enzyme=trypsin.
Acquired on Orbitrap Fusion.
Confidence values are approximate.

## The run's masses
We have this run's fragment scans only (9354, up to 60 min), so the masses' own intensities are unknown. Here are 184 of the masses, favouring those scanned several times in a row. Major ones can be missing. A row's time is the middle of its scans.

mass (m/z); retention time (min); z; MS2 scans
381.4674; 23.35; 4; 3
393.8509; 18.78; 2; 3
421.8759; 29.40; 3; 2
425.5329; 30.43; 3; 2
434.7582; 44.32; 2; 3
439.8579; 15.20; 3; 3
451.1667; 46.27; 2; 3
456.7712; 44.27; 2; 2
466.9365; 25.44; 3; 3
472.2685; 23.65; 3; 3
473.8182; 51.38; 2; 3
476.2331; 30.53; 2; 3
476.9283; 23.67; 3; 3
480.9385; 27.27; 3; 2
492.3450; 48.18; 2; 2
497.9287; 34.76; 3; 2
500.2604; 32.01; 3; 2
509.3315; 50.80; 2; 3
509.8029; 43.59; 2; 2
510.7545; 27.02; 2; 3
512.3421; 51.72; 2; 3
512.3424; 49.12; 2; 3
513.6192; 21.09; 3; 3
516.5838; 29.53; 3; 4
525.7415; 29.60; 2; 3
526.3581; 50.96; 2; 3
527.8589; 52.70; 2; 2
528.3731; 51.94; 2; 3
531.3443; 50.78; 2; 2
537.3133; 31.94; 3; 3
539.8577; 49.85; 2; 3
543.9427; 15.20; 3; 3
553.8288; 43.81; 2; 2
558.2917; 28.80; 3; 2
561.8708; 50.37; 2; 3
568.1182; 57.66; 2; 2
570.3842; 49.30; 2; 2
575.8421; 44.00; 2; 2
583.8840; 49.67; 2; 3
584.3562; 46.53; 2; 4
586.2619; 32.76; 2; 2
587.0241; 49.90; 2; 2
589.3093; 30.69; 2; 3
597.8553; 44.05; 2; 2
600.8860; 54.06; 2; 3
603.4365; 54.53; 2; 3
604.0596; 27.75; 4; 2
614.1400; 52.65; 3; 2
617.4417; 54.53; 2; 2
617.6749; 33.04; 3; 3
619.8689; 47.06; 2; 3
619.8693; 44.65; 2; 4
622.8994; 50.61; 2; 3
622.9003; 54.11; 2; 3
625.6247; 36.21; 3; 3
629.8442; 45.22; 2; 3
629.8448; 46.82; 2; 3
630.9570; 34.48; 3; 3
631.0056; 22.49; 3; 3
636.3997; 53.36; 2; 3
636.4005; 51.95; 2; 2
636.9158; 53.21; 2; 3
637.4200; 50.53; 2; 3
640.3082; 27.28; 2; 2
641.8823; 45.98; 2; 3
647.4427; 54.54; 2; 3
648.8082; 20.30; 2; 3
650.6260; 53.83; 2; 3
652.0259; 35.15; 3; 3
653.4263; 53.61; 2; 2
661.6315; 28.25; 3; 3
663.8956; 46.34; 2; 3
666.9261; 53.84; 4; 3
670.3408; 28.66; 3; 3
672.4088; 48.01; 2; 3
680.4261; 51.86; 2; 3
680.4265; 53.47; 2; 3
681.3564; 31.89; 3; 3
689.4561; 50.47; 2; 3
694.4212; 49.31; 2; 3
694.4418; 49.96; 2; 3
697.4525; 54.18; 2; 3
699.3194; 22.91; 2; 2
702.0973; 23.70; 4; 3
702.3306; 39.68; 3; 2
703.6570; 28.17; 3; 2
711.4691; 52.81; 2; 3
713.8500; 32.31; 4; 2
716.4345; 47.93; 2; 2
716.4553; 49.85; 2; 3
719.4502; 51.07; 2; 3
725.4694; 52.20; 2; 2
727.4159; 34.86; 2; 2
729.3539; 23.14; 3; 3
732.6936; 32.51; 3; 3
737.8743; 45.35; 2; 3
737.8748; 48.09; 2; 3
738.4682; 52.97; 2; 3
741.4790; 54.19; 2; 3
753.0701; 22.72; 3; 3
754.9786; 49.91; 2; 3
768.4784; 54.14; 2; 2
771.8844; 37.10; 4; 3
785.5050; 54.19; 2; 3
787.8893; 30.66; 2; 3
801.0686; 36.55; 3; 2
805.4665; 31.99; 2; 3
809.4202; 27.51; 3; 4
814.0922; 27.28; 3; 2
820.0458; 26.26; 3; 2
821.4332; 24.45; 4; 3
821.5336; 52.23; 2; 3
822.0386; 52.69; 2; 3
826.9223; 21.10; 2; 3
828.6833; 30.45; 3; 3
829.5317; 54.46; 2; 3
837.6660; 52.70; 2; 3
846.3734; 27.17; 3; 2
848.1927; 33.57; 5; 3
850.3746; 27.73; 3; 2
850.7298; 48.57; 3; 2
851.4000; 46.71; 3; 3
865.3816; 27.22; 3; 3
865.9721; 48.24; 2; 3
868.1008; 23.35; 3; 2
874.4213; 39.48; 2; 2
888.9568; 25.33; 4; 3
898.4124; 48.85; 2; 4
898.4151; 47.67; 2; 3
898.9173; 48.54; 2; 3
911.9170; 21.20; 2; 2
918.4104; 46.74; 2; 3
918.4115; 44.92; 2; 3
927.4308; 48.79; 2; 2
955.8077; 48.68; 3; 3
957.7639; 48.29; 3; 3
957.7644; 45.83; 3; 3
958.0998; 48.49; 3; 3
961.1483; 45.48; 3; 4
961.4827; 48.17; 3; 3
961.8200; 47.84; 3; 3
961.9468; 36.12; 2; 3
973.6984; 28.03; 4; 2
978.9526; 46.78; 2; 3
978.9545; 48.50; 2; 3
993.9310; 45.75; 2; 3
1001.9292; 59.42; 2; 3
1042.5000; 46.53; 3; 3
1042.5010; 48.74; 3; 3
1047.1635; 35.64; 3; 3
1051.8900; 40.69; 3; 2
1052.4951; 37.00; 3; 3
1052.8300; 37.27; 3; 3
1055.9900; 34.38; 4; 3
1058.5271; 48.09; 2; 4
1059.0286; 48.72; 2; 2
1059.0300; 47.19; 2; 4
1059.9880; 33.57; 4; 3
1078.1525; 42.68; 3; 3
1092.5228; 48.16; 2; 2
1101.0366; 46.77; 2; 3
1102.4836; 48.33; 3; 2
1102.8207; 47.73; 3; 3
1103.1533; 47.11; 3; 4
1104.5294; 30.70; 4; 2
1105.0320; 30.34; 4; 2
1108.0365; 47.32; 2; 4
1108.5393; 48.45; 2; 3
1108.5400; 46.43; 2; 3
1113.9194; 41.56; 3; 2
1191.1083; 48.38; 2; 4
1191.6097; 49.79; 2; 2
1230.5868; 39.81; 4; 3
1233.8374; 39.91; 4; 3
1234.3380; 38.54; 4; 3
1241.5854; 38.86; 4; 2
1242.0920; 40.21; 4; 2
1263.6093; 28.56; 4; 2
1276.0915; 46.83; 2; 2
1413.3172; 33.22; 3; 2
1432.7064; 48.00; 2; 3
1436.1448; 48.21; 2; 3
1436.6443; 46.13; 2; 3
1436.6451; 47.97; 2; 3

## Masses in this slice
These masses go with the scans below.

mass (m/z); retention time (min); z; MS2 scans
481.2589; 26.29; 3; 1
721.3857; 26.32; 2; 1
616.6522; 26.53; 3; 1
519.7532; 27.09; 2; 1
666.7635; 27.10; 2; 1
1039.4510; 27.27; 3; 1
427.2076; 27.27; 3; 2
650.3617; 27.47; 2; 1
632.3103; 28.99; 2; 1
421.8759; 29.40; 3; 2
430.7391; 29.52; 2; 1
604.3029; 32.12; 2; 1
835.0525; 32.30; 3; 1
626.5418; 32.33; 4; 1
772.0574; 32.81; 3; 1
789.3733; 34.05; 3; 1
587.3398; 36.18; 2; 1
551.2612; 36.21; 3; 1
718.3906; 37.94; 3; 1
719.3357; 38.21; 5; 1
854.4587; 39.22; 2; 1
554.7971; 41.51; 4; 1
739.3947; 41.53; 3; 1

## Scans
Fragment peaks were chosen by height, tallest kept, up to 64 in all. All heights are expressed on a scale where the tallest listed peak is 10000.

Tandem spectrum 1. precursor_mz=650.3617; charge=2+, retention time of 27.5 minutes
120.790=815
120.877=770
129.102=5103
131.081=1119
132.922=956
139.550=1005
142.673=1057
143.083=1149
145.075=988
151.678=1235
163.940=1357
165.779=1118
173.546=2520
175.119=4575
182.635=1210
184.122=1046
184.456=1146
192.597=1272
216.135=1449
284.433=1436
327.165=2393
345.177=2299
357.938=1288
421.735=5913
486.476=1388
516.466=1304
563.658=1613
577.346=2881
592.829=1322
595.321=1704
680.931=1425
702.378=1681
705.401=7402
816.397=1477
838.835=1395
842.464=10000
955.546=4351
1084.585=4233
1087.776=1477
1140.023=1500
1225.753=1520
Peak annotations:
internal-AA 143.083
y1+ 175.119
b2+ 216.135
b3-H2O+ 327.165
b3+ 345.177
y7++ 421.735
y5+ 577.346
b5+ 595.321
y6+ 705.401
y7+ 842.464
y8+ 955.546
y9+ 1084.585
Proposed peptide: SKELHQFLAAR
Certainty: 0.99

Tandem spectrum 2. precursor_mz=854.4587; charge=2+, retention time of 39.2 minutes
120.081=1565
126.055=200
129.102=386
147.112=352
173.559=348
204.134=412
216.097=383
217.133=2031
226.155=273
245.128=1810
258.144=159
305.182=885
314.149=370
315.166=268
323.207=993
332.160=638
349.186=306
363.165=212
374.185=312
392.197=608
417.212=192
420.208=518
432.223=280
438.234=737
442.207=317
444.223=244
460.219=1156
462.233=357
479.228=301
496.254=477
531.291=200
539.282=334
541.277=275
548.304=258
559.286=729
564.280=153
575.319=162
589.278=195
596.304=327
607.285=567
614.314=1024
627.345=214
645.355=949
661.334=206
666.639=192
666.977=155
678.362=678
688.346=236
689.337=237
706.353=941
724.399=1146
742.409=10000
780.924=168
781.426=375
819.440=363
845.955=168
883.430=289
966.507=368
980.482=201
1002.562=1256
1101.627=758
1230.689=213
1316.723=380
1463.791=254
Peak annotations:
Imm-F 120.081
y1-H2O+ 129.102
y1+ 147.112
y2+ 204.134
internal-SQ 216.097
a2+ 217.133
internal-PK 226.155
b2+ 245.128
y3+ 305.182
internal-PFS-H2O 314.149
internal-SQV 315.166
internal-PPK 323.207
internal-PFS 332.160
internal-FSQ 363.165
b3-H2O+ 374.185
b3+ 392.197
y4+ 420.208
internal-PPKD 438.234
internal-PFSQ 460.219
internal-FSQV 462.233
b4+ 479.228
internal-PPKDT 539.282
y5+ 548.304
internal-PFSQV 559.286
b5-H2O+ 589.278
internal-PPKDTG 596.304
b5+ 607.285
y6-H2O+ 627.345
y6+ 645.355
a6+ 678.362
b6-H2O+ 688.346
b6+ 706.353
y7-H2O+ 724.399
y7+ 742.409
y14++ 780.924
b8+ 966.507
y9+ 1002.562
y10+ 1101.627
y12+ 1316.723
y13+ 1463.791
Proposed peptide: FPFSQVFLPPKDTGK
Certainty: 0.99

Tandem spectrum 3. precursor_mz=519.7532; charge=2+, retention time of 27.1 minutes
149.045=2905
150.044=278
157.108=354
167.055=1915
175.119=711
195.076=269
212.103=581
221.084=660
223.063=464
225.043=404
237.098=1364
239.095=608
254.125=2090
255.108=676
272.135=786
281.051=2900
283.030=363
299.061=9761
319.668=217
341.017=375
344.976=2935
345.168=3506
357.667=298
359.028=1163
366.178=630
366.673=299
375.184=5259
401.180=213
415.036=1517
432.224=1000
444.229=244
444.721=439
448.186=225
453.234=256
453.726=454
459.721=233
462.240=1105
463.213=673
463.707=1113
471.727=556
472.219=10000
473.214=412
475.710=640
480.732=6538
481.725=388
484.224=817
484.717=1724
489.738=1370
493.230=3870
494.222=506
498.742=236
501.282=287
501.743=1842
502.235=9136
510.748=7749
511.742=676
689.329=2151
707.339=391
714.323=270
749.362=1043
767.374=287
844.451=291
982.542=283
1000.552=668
Peak annotations: no assignments
Proposed peptide: no peptide assigned

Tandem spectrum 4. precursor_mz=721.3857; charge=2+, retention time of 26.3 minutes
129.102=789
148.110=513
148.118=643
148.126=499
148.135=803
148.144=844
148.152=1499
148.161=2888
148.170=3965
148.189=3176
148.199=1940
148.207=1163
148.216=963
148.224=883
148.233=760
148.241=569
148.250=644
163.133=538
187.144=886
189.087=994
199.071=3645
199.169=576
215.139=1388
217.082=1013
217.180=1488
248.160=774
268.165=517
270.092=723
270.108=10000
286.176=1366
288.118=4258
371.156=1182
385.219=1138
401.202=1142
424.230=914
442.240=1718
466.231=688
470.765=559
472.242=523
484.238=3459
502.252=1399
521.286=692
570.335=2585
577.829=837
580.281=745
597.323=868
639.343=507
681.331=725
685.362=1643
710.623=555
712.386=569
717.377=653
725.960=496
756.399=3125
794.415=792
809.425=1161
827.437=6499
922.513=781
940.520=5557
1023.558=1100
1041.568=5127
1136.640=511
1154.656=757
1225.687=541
Peak annotations:
y1-H2O+ 129.102
internal-LT-CO 187.144
a2+ 189.087
b2-H2O+ 199.071
internal-LT 215.139
b2+ 217.082
y2+ 248.160
internal-TAL-H2O 268.165
b3-H2O+ 270.108
internal-TAL 286.176
b3+ 288.118
y3+ 385.219
b4+ 401.202
y4-H2O+ 424.230
y4+ 442.240
y9++ 470.765
b5-H2O+ 484.238
b5+ 502.252
y10++ 521.286
y5+ 570.335
y11++ 577.829
b6-H2O+ 597.323
y6+ 685.362
p-H2O++ 712.386
y7+ 756.399
y8-H2O+ 809.425
y8+ 827.437
y9-H2O+ 922.513
y9+ 940.520
y10-H2O+ 1023.558
y10+ 1041.568
y11-H2O+ 1136.640
y11+ 1154.656
y12+ 1225.687
Proposed peptide: DTALTIAADKGHTK
Certainty: 0.99

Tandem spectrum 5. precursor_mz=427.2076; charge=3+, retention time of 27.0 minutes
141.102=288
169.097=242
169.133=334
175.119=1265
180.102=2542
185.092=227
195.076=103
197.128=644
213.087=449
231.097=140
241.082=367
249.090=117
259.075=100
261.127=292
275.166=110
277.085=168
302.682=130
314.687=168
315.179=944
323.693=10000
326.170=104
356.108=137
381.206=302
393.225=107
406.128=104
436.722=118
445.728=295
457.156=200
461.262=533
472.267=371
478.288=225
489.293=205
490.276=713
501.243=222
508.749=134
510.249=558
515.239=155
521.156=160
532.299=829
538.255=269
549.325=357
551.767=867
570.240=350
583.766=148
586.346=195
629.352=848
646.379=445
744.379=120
Peak annotations:
internal-PA-CO 141.102
internal-PA 169.097
y1+ 175.119
internal-DP-CO 185.092
b2-CH4SO+ 197.128
internal-DP 213.087
internal-M[Oxidation]E-CO 249.090
internal-M[Oxidation]E-H2O 259.075
b2+ 261.127
y4++ 275.166
internal-M[Oxidation]E 277.085
y5-NH3++ 315.179
y5++ 323.693
b3-CH4SO+ 326.170
y6++ 381.206
internal-M[Oxidation]EE 406.128
y7-H2O++ 436.722
y7++ 445.728
y3-NH3+ 461.262
internal-PAFR 472.267
y3+ 478.288
y8-H2O++ 501.243
y8++ 510.249
internal-M[Oxidation]EED 521.156
y4-NH3+ 532.299
y4+ 549.325
y9-CH4SO++ 551.767
b5-CH4SO+ 570.240
y9++ 583.766
y5-NH3+ 629.352
y5+ 646.379
y6-NH3+ 744.379
Proposed peptide: LM[Oxidation]EEDPAFRR
Certainty: 0.99

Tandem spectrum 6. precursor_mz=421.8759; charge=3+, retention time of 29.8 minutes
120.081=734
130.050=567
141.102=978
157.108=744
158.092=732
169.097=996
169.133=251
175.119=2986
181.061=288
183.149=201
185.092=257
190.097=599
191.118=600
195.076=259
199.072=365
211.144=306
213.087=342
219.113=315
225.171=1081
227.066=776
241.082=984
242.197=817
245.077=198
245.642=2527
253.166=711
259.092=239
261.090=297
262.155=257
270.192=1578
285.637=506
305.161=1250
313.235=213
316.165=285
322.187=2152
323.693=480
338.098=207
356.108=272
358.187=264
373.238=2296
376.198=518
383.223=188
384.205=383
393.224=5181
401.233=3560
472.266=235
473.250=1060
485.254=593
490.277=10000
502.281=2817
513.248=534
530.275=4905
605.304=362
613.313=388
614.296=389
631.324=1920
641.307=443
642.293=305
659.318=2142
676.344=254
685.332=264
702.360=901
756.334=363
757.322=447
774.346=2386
Peak annotations:
Imm-F 120.081
internal-PA-CO 141.102
y1-H2O+ 157.108
y1-NH3+ 158.092
internal-PA 169.097
y1+ 175.119
internal-DP-CO 185.092
internal-AF-CO 191.118
internal-DP 213.087
internal-AF 219.113
internal-ED-H2O 227.066
internal-EE-H2O 241.082
a2+ 242.197
internal-ED 245.077
y4++ 245.642
b2-NH3+ 253.166
internal-EE 259.092
internal-ME 261.090
b2+ 270.192
y2-NH3+ 305.161
internal-PAF 316.165
y2+ 322.187
a3+ 373.238
y3-NH3+ 376.198
b3-H2O+ 383.223
b3-NH3+ 384.205
y3+ 393.224
b3+ 401.233
y4-H2O+ 472.266
y4-NH3+ 473.250
y4+ 490.277
a4+ 502.281
b4-NH3+ 513.248
b4+ 530.275
y5+ 605.304
a5+ 631.324
b5-H2O+ 641.307
b5-NH3+ 642.293
b5+ 659.318
b6-H2O+ 756.334
b6-NH3+ 757.322
b6+ 774.346
Proposed peptide: RLMEEDPAFR
Certainty: 0.99

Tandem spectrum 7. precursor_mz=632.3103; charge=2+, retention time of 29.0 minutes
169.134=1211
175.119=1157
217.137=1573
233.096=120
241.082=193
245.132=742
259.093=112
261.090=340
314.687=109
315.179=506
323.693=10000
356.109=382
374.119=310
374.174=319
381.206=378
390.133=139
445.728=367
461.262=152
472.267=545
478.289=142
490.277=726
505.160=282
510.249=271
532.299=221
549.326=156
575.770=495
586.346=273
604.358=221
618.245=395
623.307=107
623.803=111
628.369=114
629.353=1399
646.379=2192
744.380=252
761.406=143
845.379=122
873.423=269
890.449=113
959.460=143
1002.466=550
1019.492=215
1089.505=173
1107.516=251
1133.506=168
Compared with scan 5, the neutral mass is about 15.99 Da lighter. The peaks in common include that scan's y1+, y3+, y4+, y5+, y5++, y6++, y7++ and y8++. Moved by the same mass, divided by the ion's charge: that scan's b2+ to 245.132, y9++ to 575.770.
Peak annotations:
y1+ 175.119
a2+ 217.137
internal-ME-CO 233.096
internal-EE-H2O 241.082
b2+ 245.132
internal-EE 259.093
internal-ME 261.090
y5-NH3++ 315.179
y5++ 323.693
internal-EED-H2O 356.109
internal-EED 374.119
b3+ 374.174
y6++ 381.206
internal-MEE 390.133
y7++ 445.728
y3-NH3+ 461.262
internal-PAFR 472.267
y3+ 478.289
internal-MEED 505.160
y8++ 510.249
y4-NH3+ 532.299
y4+ 549.326
y9++ 575.770
b5+ 618.245
p-H2O++ 623.307
p-NH3++ 623.803
y5-NH3+ 629.353
y5+ 646.379
y6-NH3+ 744.380
y6+ 761.406
y7-NH3+ 873.423
y7+ 890.449
y8-NH3+ 1002.466
y8+ 1019.492
b9+ 1089.505
y9-NH3+ 1133.506
Proposed peptide: LMEEDPAFRR
Certainty: 0.99

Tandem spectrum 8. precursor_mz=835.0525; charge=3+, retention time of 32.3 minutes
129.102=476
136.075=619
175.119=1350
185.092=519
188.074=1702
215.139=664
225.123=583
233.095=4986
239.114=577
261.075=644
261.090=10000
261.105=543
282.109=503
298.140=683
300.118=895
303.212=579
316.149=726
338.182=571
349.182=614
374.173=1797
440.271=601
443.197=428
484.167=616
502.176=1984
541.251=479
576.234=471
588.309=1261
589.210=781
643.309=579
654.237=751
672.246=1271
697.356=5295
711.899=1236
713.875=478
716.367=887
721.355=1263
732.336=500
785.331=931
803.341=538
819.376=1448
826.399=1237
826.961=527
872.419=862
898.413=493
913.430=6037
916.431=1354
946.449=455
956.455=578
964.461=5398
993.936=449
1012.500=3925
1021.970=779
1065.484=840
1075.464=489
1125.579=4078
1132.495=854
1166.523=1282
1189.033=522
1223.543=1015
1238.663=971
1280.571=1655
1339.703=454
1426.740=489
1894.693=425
Peak annotations:
y1+ 175.119
internal-PS 185.092
internal-TI 215.139
a2+ 233.095
b2+ 261.090
internal-SDP-H2O 282.109
internal-LSD-H2O 298.140
internal-SDP 300.118
y2+ 303.212
internal-LSD 316.149
y5++ 349.182
b3+ 374.173
y3+ 440.271
b4-H2O+ 443.197
internal-PSDSD 502.176
b5+ 576.234
internal-PSDSDS 589.210
y5+ 697.356
y12++ 713.875
y6+ 826.399
y15++ 872.419
y7+ 913.430
y17++ 964.461
y8+ 1012.500
y18++ 1021.970
y19++ 1065.484
y9+ 1125.579
y10+ 1238.663
y11+ 1339.703
y12+ 1426.740
Proposed peptide: MELSDPSDSDSTILVSEPC[Carbamidomethyl]HKR
Certainty: 0.99

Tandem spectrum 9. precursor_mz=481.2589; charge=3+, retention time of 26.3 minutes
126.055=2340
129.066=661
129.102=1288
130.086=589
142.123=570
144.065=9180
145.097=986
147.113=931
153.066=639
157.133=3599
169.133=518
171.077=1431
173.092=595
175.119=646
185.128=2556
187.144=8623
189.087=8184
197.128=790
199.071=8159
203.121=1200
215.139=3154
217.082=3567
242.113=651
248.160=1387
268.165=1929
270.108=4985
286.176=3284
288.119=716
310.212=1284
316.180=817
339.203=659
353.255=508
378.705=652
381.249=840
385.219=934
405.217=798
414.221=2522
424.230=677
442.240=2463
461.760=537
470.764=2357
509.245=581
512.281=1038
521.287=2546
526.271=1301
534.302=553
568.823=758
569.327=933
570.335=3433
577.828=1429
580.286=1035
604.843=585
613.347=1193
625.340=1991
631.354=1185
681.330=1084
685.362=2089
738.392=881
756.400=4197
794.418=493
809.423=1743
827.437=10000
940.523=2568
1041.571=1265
Same neutral mass as scan 4, in a different charge state and at about the same time. Shared peaks include that scan's y6+, y7+, y8+, y9+, y9++, y10+, y10++ and y11++.
Peak annotations:
y1-H2O+ 129.102
y1-NH3+ 130.086
internal-TA-CO 145.097
y1+ 147.113
internal-AL-CO 157.133
internal-TA 173.092
internal-AL 185.128
internal-LT-CO 187.144
a2+ 189.087
internal-LT-H2O 197.128
b2-H2O+ 199.071
internal-LT 215.139
b2+ 217.082
y2+ 248.160
internal-TAL-H2O 268.165
b3-H2O+ 270.108
internal-TAL 286.176
b3+ 288.119
y7++ 378.705
y3+ 385.219
y8-H2O++ 405.217
y8++ 414.221
y4-H2O+ 424.230
y4+ 442.240
y9-H2O++ 461.760
y9++ 470.764
y10-H2O++ 512.281
y10++ 521.287
y11-H2O++ 568.823
y11-H2O++ 13C 569.327
y5+ 570.335
y11++ 577.828
y12++ 613.347
y6+ 685.362
y7-H2O+ 738.392
y7+ 756.400
y8-H2O+ 809.423
y8+ 827.437
y9+ 940.523
y10+ 1041.571
Proposed peptide: DTALTIAADKGHTK
Certainty: 0.99

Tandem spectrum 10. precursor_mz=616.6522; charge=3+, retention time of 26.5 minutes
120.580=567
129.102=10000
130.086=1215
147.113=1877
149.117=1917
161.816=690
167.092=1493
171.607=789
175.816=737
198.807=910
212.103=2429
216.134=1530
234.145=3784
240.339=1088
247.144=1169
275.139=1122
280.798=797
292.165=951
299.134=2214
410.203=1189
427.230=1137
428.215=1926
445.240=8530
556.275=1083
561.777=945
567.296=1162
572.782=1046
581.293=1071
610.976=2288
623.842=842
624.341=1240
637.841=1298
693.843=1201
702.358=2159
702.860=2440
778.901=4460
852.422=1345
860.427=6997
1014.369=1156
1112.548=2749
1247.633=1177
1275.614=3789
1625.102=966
Peak annotations:
y1-H2O+ 129.102
y1-NH3+ 130.086
y1+ 147.113
internal-PN 212.103
y2-H2O+ 216.134
y2+ 234.145
b2-NH3+ 275.139
b2+ 292.165
internal-PNS 299.134
y4-H2O+ 427.230
y4-NH3+ 428.215
y4+ 445.240
y5-H2O+ 556.275
b10-NH3++ 572.782
b10++ 581.293
p-NH3+++ 610.976
b11++ 637.841
b12-NH3++ 693.843
b12++ 702.358
b12++ 13C 702.860
y14++ 778.901
y15++ 860.427
Proposed peptide: KYC[Carbamidomethyl]VRPNSGVIEPNSK
Certainty: 0.45
Competing matches: KYC[Carbamidomethyl]VRPNSGVLEPNSK (0.45)
I/L variants: identical fragment masses.

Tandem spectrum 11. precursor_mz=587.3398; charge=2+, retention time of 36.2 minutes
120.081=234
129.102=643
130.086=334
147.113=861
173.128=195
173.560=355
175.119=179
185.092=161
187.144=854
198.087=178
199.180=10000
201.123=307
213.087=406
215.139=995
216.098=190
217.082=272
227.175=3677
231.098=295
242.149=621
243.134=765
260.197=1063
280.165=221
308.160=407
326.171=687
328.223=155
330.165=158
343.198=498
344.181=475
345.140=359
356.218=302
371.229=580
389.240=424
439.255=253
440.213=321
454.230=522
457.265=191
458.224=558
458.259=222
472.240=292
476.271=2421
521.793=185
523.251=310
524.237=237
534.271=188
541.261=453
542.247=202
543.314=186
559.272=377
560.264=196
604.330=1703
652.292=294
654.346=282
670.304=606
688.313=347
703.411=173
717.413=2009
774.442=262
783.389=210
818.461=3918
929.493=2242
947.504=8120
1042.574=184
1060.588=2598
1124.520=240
Peak annotations:
y1-H2O+ 129.102
y1-NH3+ 130.086
y1+ 147.113
internal-TL-CO 187.144
internal-QS-H2O 198.087
a2+ 199.180
internal-ET-H2O 213.087
internal-TL 215.139
internal-QS 216.098
internal-SE 217.082
b2+ 227.175
internal-ET 231.098
internal-LQ 242.149
internal-LE 243.134
y2+ 260.197
internal-LET-H2O 326.171
a3+ 328.223
internal-SEL 330.165
internal-TLQ 343.198
internal-LET 344.181
internal-QSE 345.140
b3+ 356.218
y3-H2O+ 371.229
y3+ 389.240
b4-H2O+ 439.255
b4+ 457.265
internal-LQSE 458.224
y4-H2O+ 458.259
internal-ETLQ 472.240
y4+ 476.271
y9-H2O++ 521.793
y5+ 604.330
y6+ 717.413
y7+ 818.461
y8-H2O+ 929.493
y8+ 947.504
y9-H2O+ 1042.574
y9+ 1060.588
Proposed peptide: ILETLQSELK
Certainty: 0.99

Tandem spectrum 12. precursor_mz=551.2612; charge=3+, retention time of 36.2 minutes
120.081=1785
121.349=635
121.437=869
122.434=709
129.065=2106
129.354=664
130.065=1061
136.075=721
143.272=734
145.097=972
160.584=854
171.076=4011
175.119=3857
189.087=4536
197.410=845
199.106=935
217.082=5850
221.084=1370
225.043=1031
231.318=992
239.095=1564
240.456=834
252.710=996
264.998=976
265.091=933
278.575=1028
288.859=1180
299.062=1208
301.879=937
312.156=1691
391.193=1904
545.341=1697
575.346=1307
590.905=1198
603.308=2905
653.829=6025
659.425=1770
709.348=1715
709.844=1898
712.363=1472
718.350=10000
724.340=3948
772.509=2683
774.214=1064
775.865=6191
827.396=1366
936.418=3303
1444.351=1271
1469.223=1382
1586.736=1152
Peak annotations:
Imm-F 120.081
y1+ 175.119
a2+ 189.087
b2+ 217.082
y3+ 391.193
y9++ 603.308
y10++ 653.829
y11-H2O++ 709.348
y11-NH3++ 709.844
y11++ 718.350
y5+ 724.340
y12++ 775.865
y7+ 936.418
Proposed peptide: TDETLRPDWFSER
Certainty: 0.99

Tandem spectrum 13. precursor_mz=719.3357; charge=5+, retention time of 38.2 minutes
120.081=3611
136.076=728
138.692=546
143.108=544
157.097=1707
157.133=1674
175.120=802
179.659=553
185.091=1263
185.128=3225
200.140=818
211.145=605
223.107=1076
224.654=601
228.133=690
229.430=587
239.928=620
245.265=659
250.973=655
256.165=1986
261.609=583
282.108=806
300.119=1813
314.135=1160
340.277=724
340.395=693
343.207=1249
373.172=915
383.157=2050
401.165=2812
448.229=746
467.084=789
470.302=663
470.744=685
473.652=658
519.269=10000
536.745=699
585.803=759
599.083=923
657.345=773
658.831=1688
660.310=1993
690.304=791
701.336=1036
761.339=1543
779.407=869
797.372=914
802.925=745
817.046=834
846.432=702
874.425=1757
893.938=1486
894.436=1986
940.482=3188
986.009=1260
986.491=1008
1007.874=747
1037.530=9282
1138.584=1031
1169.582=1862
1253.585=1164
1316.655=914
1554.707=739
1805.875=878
Peak annotations: no assignments
Proposed peptide: unknown

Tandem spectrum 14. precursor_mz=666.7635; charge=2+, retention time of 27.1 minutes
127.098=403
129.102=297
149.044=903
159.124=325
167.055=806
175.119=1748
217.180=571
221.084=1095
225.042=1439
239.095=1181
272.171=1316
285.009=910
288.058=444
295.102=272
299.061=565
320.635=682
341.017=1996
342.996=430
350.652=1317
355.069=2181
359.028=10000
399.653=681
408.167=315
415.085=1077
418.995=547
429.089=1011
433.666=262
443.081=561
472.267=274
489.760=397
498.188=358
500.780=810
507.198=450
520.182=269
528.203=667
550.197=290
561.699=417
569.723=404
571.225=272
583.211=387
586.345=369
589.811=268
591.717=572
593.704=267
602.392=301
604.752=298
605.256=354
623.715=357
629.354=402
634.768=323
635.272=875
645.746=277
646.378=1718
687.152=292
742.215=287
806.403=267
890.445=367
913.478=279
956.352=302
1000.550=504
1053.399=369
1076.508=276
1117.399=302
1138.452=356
Peak annotations: no assignments
Proposed peptide: unknown

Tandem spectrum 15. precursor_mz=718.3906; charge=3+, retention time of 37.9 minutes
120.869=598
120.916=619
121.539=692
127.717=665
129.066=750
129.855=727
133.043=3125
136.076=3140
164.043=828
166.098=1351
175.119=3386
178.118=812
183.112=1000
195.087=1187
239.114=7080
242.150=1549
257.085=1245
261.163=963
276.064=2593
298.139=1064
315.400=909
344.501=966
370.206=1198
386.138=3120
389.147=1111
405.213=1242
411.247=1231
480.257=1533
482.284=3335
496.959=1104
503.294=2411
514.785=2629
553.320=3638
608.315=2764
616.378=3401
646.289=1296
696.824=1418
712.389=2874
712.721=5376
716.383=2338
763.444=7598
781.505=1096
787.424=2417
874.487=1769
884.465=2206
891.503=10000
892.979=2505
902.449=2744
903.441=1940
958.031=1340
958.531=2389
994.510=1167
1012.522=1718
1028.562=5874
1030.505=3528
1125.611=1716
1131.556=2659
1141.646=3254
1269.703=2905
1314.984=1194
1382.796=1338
Peak annotations:
Imm-Y 136.076
y1+ 175.119
b2+ 239.114
internal-LQ 242.150
internal-LQQ 370.206
internal-QYL 405.213
b4+ 480.257
y4+ 503.294
y8++ 514.785
b5+ 608.315
y5+ 616.378
p-H2O+++ 712.389
p-NH3+++ 712.721
y6+ 763.444
b7+ 884.465
y7+ 891.503
y14-NH3++ 892.979
y15++ 958.031
y15++ 13C 958.531
b8-H2O+ 994.510
b8+ 1012.522
y8+ 1028.562
b9+ 1125.611
y9+ 1141.646
y10+ 1269.703
y11+ 1382.796
Proposed peptide: HTLQQYLQLHQFLTQVR
Certainty: 0.99

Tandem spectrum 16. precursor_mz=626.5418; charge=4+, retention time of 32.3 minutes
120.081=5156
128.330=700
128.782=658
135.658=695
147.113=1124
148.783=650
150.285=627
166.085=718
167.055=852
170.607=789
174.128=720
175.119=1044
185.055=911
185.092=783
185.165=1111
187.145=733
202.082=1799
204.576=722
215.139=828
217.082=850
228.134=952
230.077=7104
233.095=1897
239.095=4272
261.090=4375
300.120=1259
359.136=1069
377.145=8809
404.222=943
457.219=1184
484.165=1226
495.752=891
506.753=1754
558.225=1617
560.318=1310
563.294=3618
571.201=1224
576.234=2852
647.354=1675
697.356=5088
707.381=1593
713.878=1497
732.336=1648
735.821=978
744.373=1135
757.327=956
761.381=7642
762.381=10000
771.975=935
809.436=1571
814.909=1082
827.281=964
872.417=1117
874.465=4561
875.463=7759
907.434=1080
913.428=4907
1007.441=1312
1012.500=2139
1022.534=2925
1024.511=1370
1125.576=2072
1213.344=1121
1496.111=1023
The same neutral mass as scan 8, in a different charge state and at about the same time. The peaks in common include scan 8's b5+, y1+, y5+, y7+, y8+, y9+, y12++ and y15++.
Peak annotations:
y1+ 175.119
a2+ 233.095
b2+ 261.090
internal-SDP 300.120
y7++ 457.219
y8++ 506.753
b5-H2O+ 558.225
y9++ 563.294
b5+ 576.234
y5+ 697.356
y12++ 713.878
y13-H2O++ 762.381
y14++ 814.909
y15++ 872.417
y7+ 913.428
y8+ 1012.500
y9+ 1125.576
Proposed peptide: MELSDPSDSDSTILVSEPC[Carbamidomethyl]HKR
Certainty: 0.90

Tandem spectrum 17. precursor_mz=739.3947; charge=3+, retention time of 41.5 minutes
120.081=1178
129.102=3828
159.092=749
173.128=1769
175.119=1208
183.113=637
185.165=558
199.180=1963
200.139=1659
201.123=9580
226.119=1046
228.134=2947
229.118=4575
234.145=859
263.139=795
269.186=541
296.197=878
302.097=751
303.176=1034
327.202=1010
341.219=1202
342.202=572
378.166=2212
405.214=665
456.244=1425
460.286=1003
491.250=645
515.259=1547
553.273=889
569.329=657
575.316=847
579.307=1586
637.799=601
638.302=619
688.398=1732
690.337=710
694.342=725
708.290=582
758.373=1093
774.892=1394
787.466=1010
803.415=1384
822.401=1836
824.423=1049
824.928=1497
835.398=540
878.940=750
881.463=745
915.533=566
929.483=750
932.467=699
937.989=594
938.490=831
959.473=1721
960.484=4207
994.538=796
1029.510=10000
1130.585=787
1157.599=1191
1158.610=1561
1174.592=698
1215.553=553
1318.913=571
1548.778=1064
Peak annotations:
y1+ 175.119
internal-LN-CO 200.139
a2+ 201.123
internal-LN 228.134
b2+ 229.118
internal-VY 263.139
internal-NLV 327.202
internal-ILN 341.219
b3+ 342.202
internal-VYD 378.166
b4+ 456.244
internal-LVYD 491.250
y8++ 515.259
y4+ 553.273
b5+ 569.329
y9++ 579.307
y5+ 690.337
y12++ 774.892
y6+ 803.415
y13++ 824.423
y13++ 13C 824.928
y15-NH3++ 929.483
y15++ 937.989
y15++ 13C 938.490
y16++ 994.538
y8+ 1029.510
y9+ 1157.599
y9+ 13C 1158.610
y12+ 1548.778
Proposed peptide: DILNLVYDIKPELHTNYR
Certainty: 0.99

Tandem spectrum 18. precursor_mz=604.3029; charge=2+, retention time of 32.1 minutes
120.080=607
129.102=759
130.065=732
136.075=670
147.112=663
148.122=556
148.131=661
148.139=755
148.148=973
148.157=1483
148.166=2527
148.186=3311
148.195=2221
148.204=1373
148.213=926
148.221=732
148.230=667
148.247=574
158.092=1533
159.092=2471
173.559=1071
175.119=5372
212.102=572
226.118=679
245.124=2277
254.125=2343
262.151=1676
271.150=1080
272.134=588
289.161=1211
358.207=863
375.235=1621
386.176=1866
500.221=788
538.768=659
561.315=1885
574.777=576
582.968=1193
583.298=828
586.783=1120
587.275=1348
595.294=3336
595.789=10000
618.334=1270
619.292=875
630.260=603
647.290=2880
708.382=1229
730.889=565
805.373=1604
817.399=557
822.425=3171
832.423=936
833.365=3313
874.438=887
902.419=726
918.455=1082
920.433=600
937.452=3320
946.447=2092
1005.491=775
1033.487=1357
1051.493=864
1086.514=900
Peak annotations:
Imm-F 120.080
y1-NH3+ 158.092
Imm-W 159.092
y1+ 175.119
y2-NH3+ 245.124
b2-NH3+ 254.125
y2+ 262.151
b2+ 271.150
internal-RD 272.134
y3-NH3+ 358.207
y3+ 375.235
b3+ 386.176
b4+ 500.221
y8-NH3++ 538.768
y4+ 561.315
p-H2O++ 595.294
p-NH3++ 595.789
a5+ 619.292
b5-NH3+ 630.260
b5+ 647.290
y5+ 708.382
a6+ 805.373
y6+ 822.425
b6+ 833.365
a7+ 918.455
y7-NH3+ 920.433
y7+ 937.452
b7+ 946.447
a8+ 1005.491
b8+ 1033.487
Proposed peptide: NRDNFWLSR
Certainty: 0.99

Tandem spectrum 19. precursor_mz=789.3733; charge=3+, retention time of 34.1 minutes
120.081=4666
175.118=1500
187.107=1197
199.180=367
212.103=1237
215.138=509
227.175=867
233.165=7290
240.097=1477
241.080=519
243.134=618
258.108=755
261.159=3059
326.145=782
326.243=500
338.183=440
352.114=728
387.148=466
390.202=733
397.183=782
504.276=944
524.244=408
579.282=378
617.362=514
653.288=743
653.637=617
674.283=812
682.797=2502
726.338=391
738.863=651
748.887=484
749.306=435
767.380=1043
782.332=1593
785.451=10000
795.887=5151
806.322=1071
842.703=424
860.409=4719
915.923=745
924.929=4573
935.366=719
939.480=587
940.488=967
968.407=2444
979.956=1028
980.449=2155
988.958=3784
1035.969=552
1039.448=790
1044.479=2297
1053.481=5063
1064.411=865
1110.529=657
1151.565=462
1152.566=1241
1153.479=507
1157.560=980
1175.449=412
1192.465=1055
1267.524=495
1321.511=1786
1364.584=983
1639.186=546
Peak annotations:
Imm-F 120.081
y1+ 175.118
internal-IT 215.138
a2+ 233.165
internal-EQ-H2O 240.097
internal-LE 243.134
internal-EQ 258.108
b2+ 261.159
internal-EQE 387.148
b3+ 390.202
y4+ 504.276
y10++ 579.282
y5+ 617.362
y12++ 738.863
y13++ 767.380
b13-H2O++ 782.332
y7+ 785.451
y14++ 795.887
y15++ 860.409
y16-H2O++ 915.923
y16++ 924.929
y17-H2O++ 979.956
y17-NH3++ 980.449
y17++ 988.958
y18-H2O++ 1044.479
y18++ 1053.481
y10+ 1157.560
Proposed peptide: FLEQEEGGYRPC[Carbamidomethyl]DPAITVER
Certainty: 0.99

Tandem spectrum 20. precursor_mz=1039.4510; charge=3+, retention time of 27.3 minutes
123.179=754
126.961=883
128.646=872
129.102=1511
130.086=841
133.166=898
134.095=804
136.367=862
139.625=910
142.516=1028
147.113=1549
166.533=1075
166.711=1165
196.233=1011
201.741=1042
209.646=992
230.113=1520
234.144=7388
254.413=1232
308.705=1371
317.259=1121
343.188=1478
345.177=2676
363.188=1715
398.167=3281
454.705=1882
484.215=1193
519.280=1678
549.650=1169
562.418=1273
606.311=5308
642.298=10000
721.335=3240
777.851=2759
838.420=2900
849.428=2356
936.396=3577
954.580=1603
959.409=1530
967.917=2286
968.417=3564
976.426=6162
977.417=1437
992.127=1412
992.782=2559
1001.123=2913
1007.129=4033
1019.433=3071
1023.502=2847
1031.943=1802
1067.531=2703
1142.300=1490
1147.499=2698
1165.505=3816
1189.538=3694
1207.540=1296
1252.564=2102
Peak annotations:
y1-H2O+ 129.102
y1-NH3+ 130.086
y1+ 147.113
internal-TQ 230.113
y2+ 234.144
b2+ 343.188
y3-H2O+ 345.177
y3+ 363.188
internal-PAND 398.167
y5+ 519.280
y6+ 606.311
b5-H3PO4+ 642.298
y7+ 721.335
y15++ 777.851
b7-H3PO4+ 838.420
y8+ 849.428
b7+ 936.396
b8-H2O+ 1019.433
y20-NH3++ 1031.943
b9-H3PO4+ 1067.531
b9-H2O+ 1147.499
b9+ 1165.505
y12+ 1252.564
Proposed peptide: WRETS[Phospho]PVTQPANDSTNSSNDKDSGVESK
Certainty: 0.85
Competing matches: WRET[Phospho]SPVTQPANDSTNSSNDKDSGVESK (0.10)
Same sequence; the site is what is uncertain.

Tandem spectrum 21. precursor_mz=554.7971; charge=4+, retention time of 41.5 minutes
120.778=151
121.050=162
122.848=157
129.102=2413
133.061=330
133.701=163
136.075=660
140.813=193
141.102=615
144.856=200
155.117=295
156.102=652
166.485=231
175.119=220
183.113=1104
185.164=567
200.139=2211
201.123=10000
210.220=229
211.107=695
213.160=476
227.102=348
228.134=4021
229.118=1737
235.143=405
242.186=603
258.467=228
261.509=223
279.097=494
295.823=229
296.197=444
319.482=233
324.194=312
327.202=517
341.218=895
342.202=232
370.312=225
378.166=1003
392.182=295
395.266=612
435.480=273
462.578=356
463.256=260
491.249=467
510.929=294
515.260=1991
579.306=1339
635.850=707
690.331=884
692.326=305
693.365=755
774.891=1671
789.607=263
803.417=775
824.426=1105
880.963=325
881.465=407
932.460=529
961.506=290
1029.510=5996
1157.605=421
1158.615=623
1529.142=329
The same neutral mass as scan 17, in a different charge state and at about the same time. The peaks in common include scan 17's y5+, y6+, y8+, y8++, y9+, y9++, y12++ and y13++.
Peak annotations:
Imm-Y 136.075
y1+ 175.119
internal-LV-CO 185.164
internal-LN-CO 200.139
a2+ 201.123
b2-H2O+ 211.107
internal-LV 213.160
internal-PE 227.102
internal-LN 228.134
b2+ 229.118
internal-IK 242.186
internal-YD 279.097
b3-H2O+ 324.194
internal-NLV 327.202
internal-ILN 341.218
b3+ 342.202
internal-VYD 378.166
internal-YDI 392.182
y11+++ 462.578
internal-LVYD 491.249
y8++ 515.260
y9++ 579.306
y10++ 635.850
y5+ 690.331
y11++ 693.365
y12++ 774.891
y6+ 803.417
y13++ 824.426
y14++ 880.963
y14++ 13C 881.465
y7+ 932.460
y8+ 1029.510
y9+ 1157.605
Proposed peptide: DILNLVYDIKPELHTNYR
Certainty: 0.99

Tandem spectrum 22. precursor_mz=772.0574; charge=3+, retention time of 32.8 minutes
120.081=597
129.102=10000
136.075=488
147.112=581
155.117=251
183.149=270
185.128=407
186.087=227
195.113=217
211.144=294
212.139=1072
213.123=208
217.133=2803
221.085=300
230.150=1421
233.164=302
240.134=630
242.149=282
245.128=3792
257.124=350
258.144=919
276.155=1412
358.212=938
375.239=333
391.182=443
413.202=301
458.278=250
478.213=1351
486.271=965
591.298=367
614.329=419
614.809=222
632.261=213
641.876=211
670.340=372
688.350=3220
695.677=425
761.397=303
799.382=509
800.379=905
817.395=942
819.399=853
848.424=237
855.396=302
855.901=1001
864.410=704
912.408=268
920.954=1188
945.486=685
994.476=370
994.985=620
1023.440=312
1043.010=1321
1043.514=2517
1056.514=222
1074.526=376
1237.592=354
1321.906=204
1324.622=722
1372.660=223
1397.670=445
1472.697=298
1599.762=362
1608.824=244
Peak annotations:
Imm-F 120.081
y1-H2O+ 129.102
Imm-Y 136.075
y1+ 147.112
internal-PI-CO 183.149
internal-QG 186.087
internal-PI 211.144
b2-H2O+ 212.139
b2-NH3+ 213.123
internal-PF-CO 217.133
b2+ 230.150
internal-IQ 242.149
internal-PF 245.128
internal-QGA 257.124
y2-H2O+ 258.144
y2+ 276.155
b6++ 358.212
y3+ 391.182
internal-PISD 413.202
y4+ 478.213
internal-PFIQ 486.271
y5+ 591.298
internal-PFIQGA 614.329
y6-H2O+ 670.340
y6+ 688.350
y18+++ 695.677
y7-H2O+ 799.382
y14++ 800.379
y7+ 817.395
y15-H2O++ 855.396
y15-NH3++ 855.901
y15++ 864.410
y16++ 920.954
y8+ 945.486
y17++ 994.476
y17++ 13C 994.985
y18++ 1043.010
y18++ 13C 1043.514
y9-H2O+ 1056.514
y9+ 1074.526
y10+ 1237.592
y11+ 1324.622
y14+ 1599.762
Proposed peptide: TKPFIQGAFSYEKEPISDEK
Certainty: 0.99

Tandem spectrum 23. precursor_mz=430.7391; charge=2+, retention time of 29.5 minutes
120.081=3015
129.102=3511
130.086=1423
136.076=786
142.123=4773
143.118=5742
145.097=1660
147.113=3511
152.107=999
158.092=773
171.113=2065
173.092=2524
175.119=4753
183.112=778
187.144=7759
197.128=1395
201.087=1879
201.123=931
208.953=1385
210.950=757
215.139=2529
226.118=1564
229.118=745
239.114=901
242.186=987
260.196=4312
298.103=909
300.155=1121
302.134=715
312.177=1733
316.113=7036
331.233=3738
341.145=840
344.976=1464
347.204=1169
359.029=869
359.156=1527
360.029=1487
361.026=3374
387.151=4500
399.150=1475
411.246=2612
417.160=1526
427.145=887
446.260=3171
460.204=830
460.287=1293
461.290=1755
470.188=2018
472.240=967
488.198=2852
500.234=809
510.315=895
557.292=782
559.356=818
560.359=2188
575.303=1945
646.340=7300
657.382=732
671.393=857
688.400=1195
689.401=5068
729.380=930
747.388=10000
Peak annotations:
y1-H2O+ 129.102
y1-NH3+ 130.086
y1+ 147.113
a2+ 187.144
b2-H2O+ 197.128
b2+ 215.139
y2-H2O+ 242.186
y2+ 260.196
internal-AED-H2O 298.103
internal-DAL 300.155
internal-TAE 302.134
internal-AED 316.113
y3+ 331.233
internal-AEDA 387.151
internal-TAED 417.160
y4+ 446.260
y5-H2O+ 557.292
y5+ 575.303
y6+ 646.340
y7-H2O+ 729.380
y7+ 747.388
Proposed peptide: ITAEDALK
Certainty: 0.99

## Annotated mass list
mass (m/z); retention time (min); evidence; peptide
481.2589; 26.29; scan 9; DTALTIAADKGHTK
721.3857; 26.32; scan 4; DTALTIAADKGHTK
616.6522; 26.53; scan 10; KYC[Carbamidomethyl]VRPNSGVIEPNSK (I or L uncertain)
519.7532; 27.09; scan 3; unknown
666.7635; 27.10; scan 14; unknown
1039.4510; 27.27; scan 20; WRETS[Phospho]PVTQPANDSTNSSNDKDSGVESK (site uncertain)
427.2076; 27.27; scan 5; LM[Oxidation]EEDPAFRR
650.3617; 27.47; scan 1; SKELHQFLAAR
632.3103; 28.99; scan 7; LMEEDPAFRR
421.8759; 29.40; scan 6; RLMEEDPAFR
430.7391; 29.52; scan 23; ITAEDALK
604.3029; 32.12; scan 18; NRDNFWLSR
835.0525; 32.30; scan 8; MELSDPSDSDSTILVSEPC[Carbamidomethyl]HKR
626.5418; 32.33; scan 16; MELSDPSDSDSTILVSEPC[Carbamidomethyl]HKR
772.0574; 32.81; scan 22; TKPFIQGAFSYEKEPISDEK
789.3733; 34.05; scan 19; FLEQEEGGYRPC[Carbamidomethyl]DPAITVER
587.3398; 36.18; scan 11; ILETLQSELK
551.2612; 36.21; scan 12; TDETLRPDWFSER
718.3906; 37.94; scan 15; HTLQQYLQLHQFLTQVR
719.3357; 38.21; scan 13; unknown
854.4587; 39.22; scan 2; FPFSQVFLPPKDTGK
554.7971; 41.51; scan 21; DILNLVYDIKPELHTNYR
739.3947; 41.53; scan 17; DILNLVYDIKPELHTNYR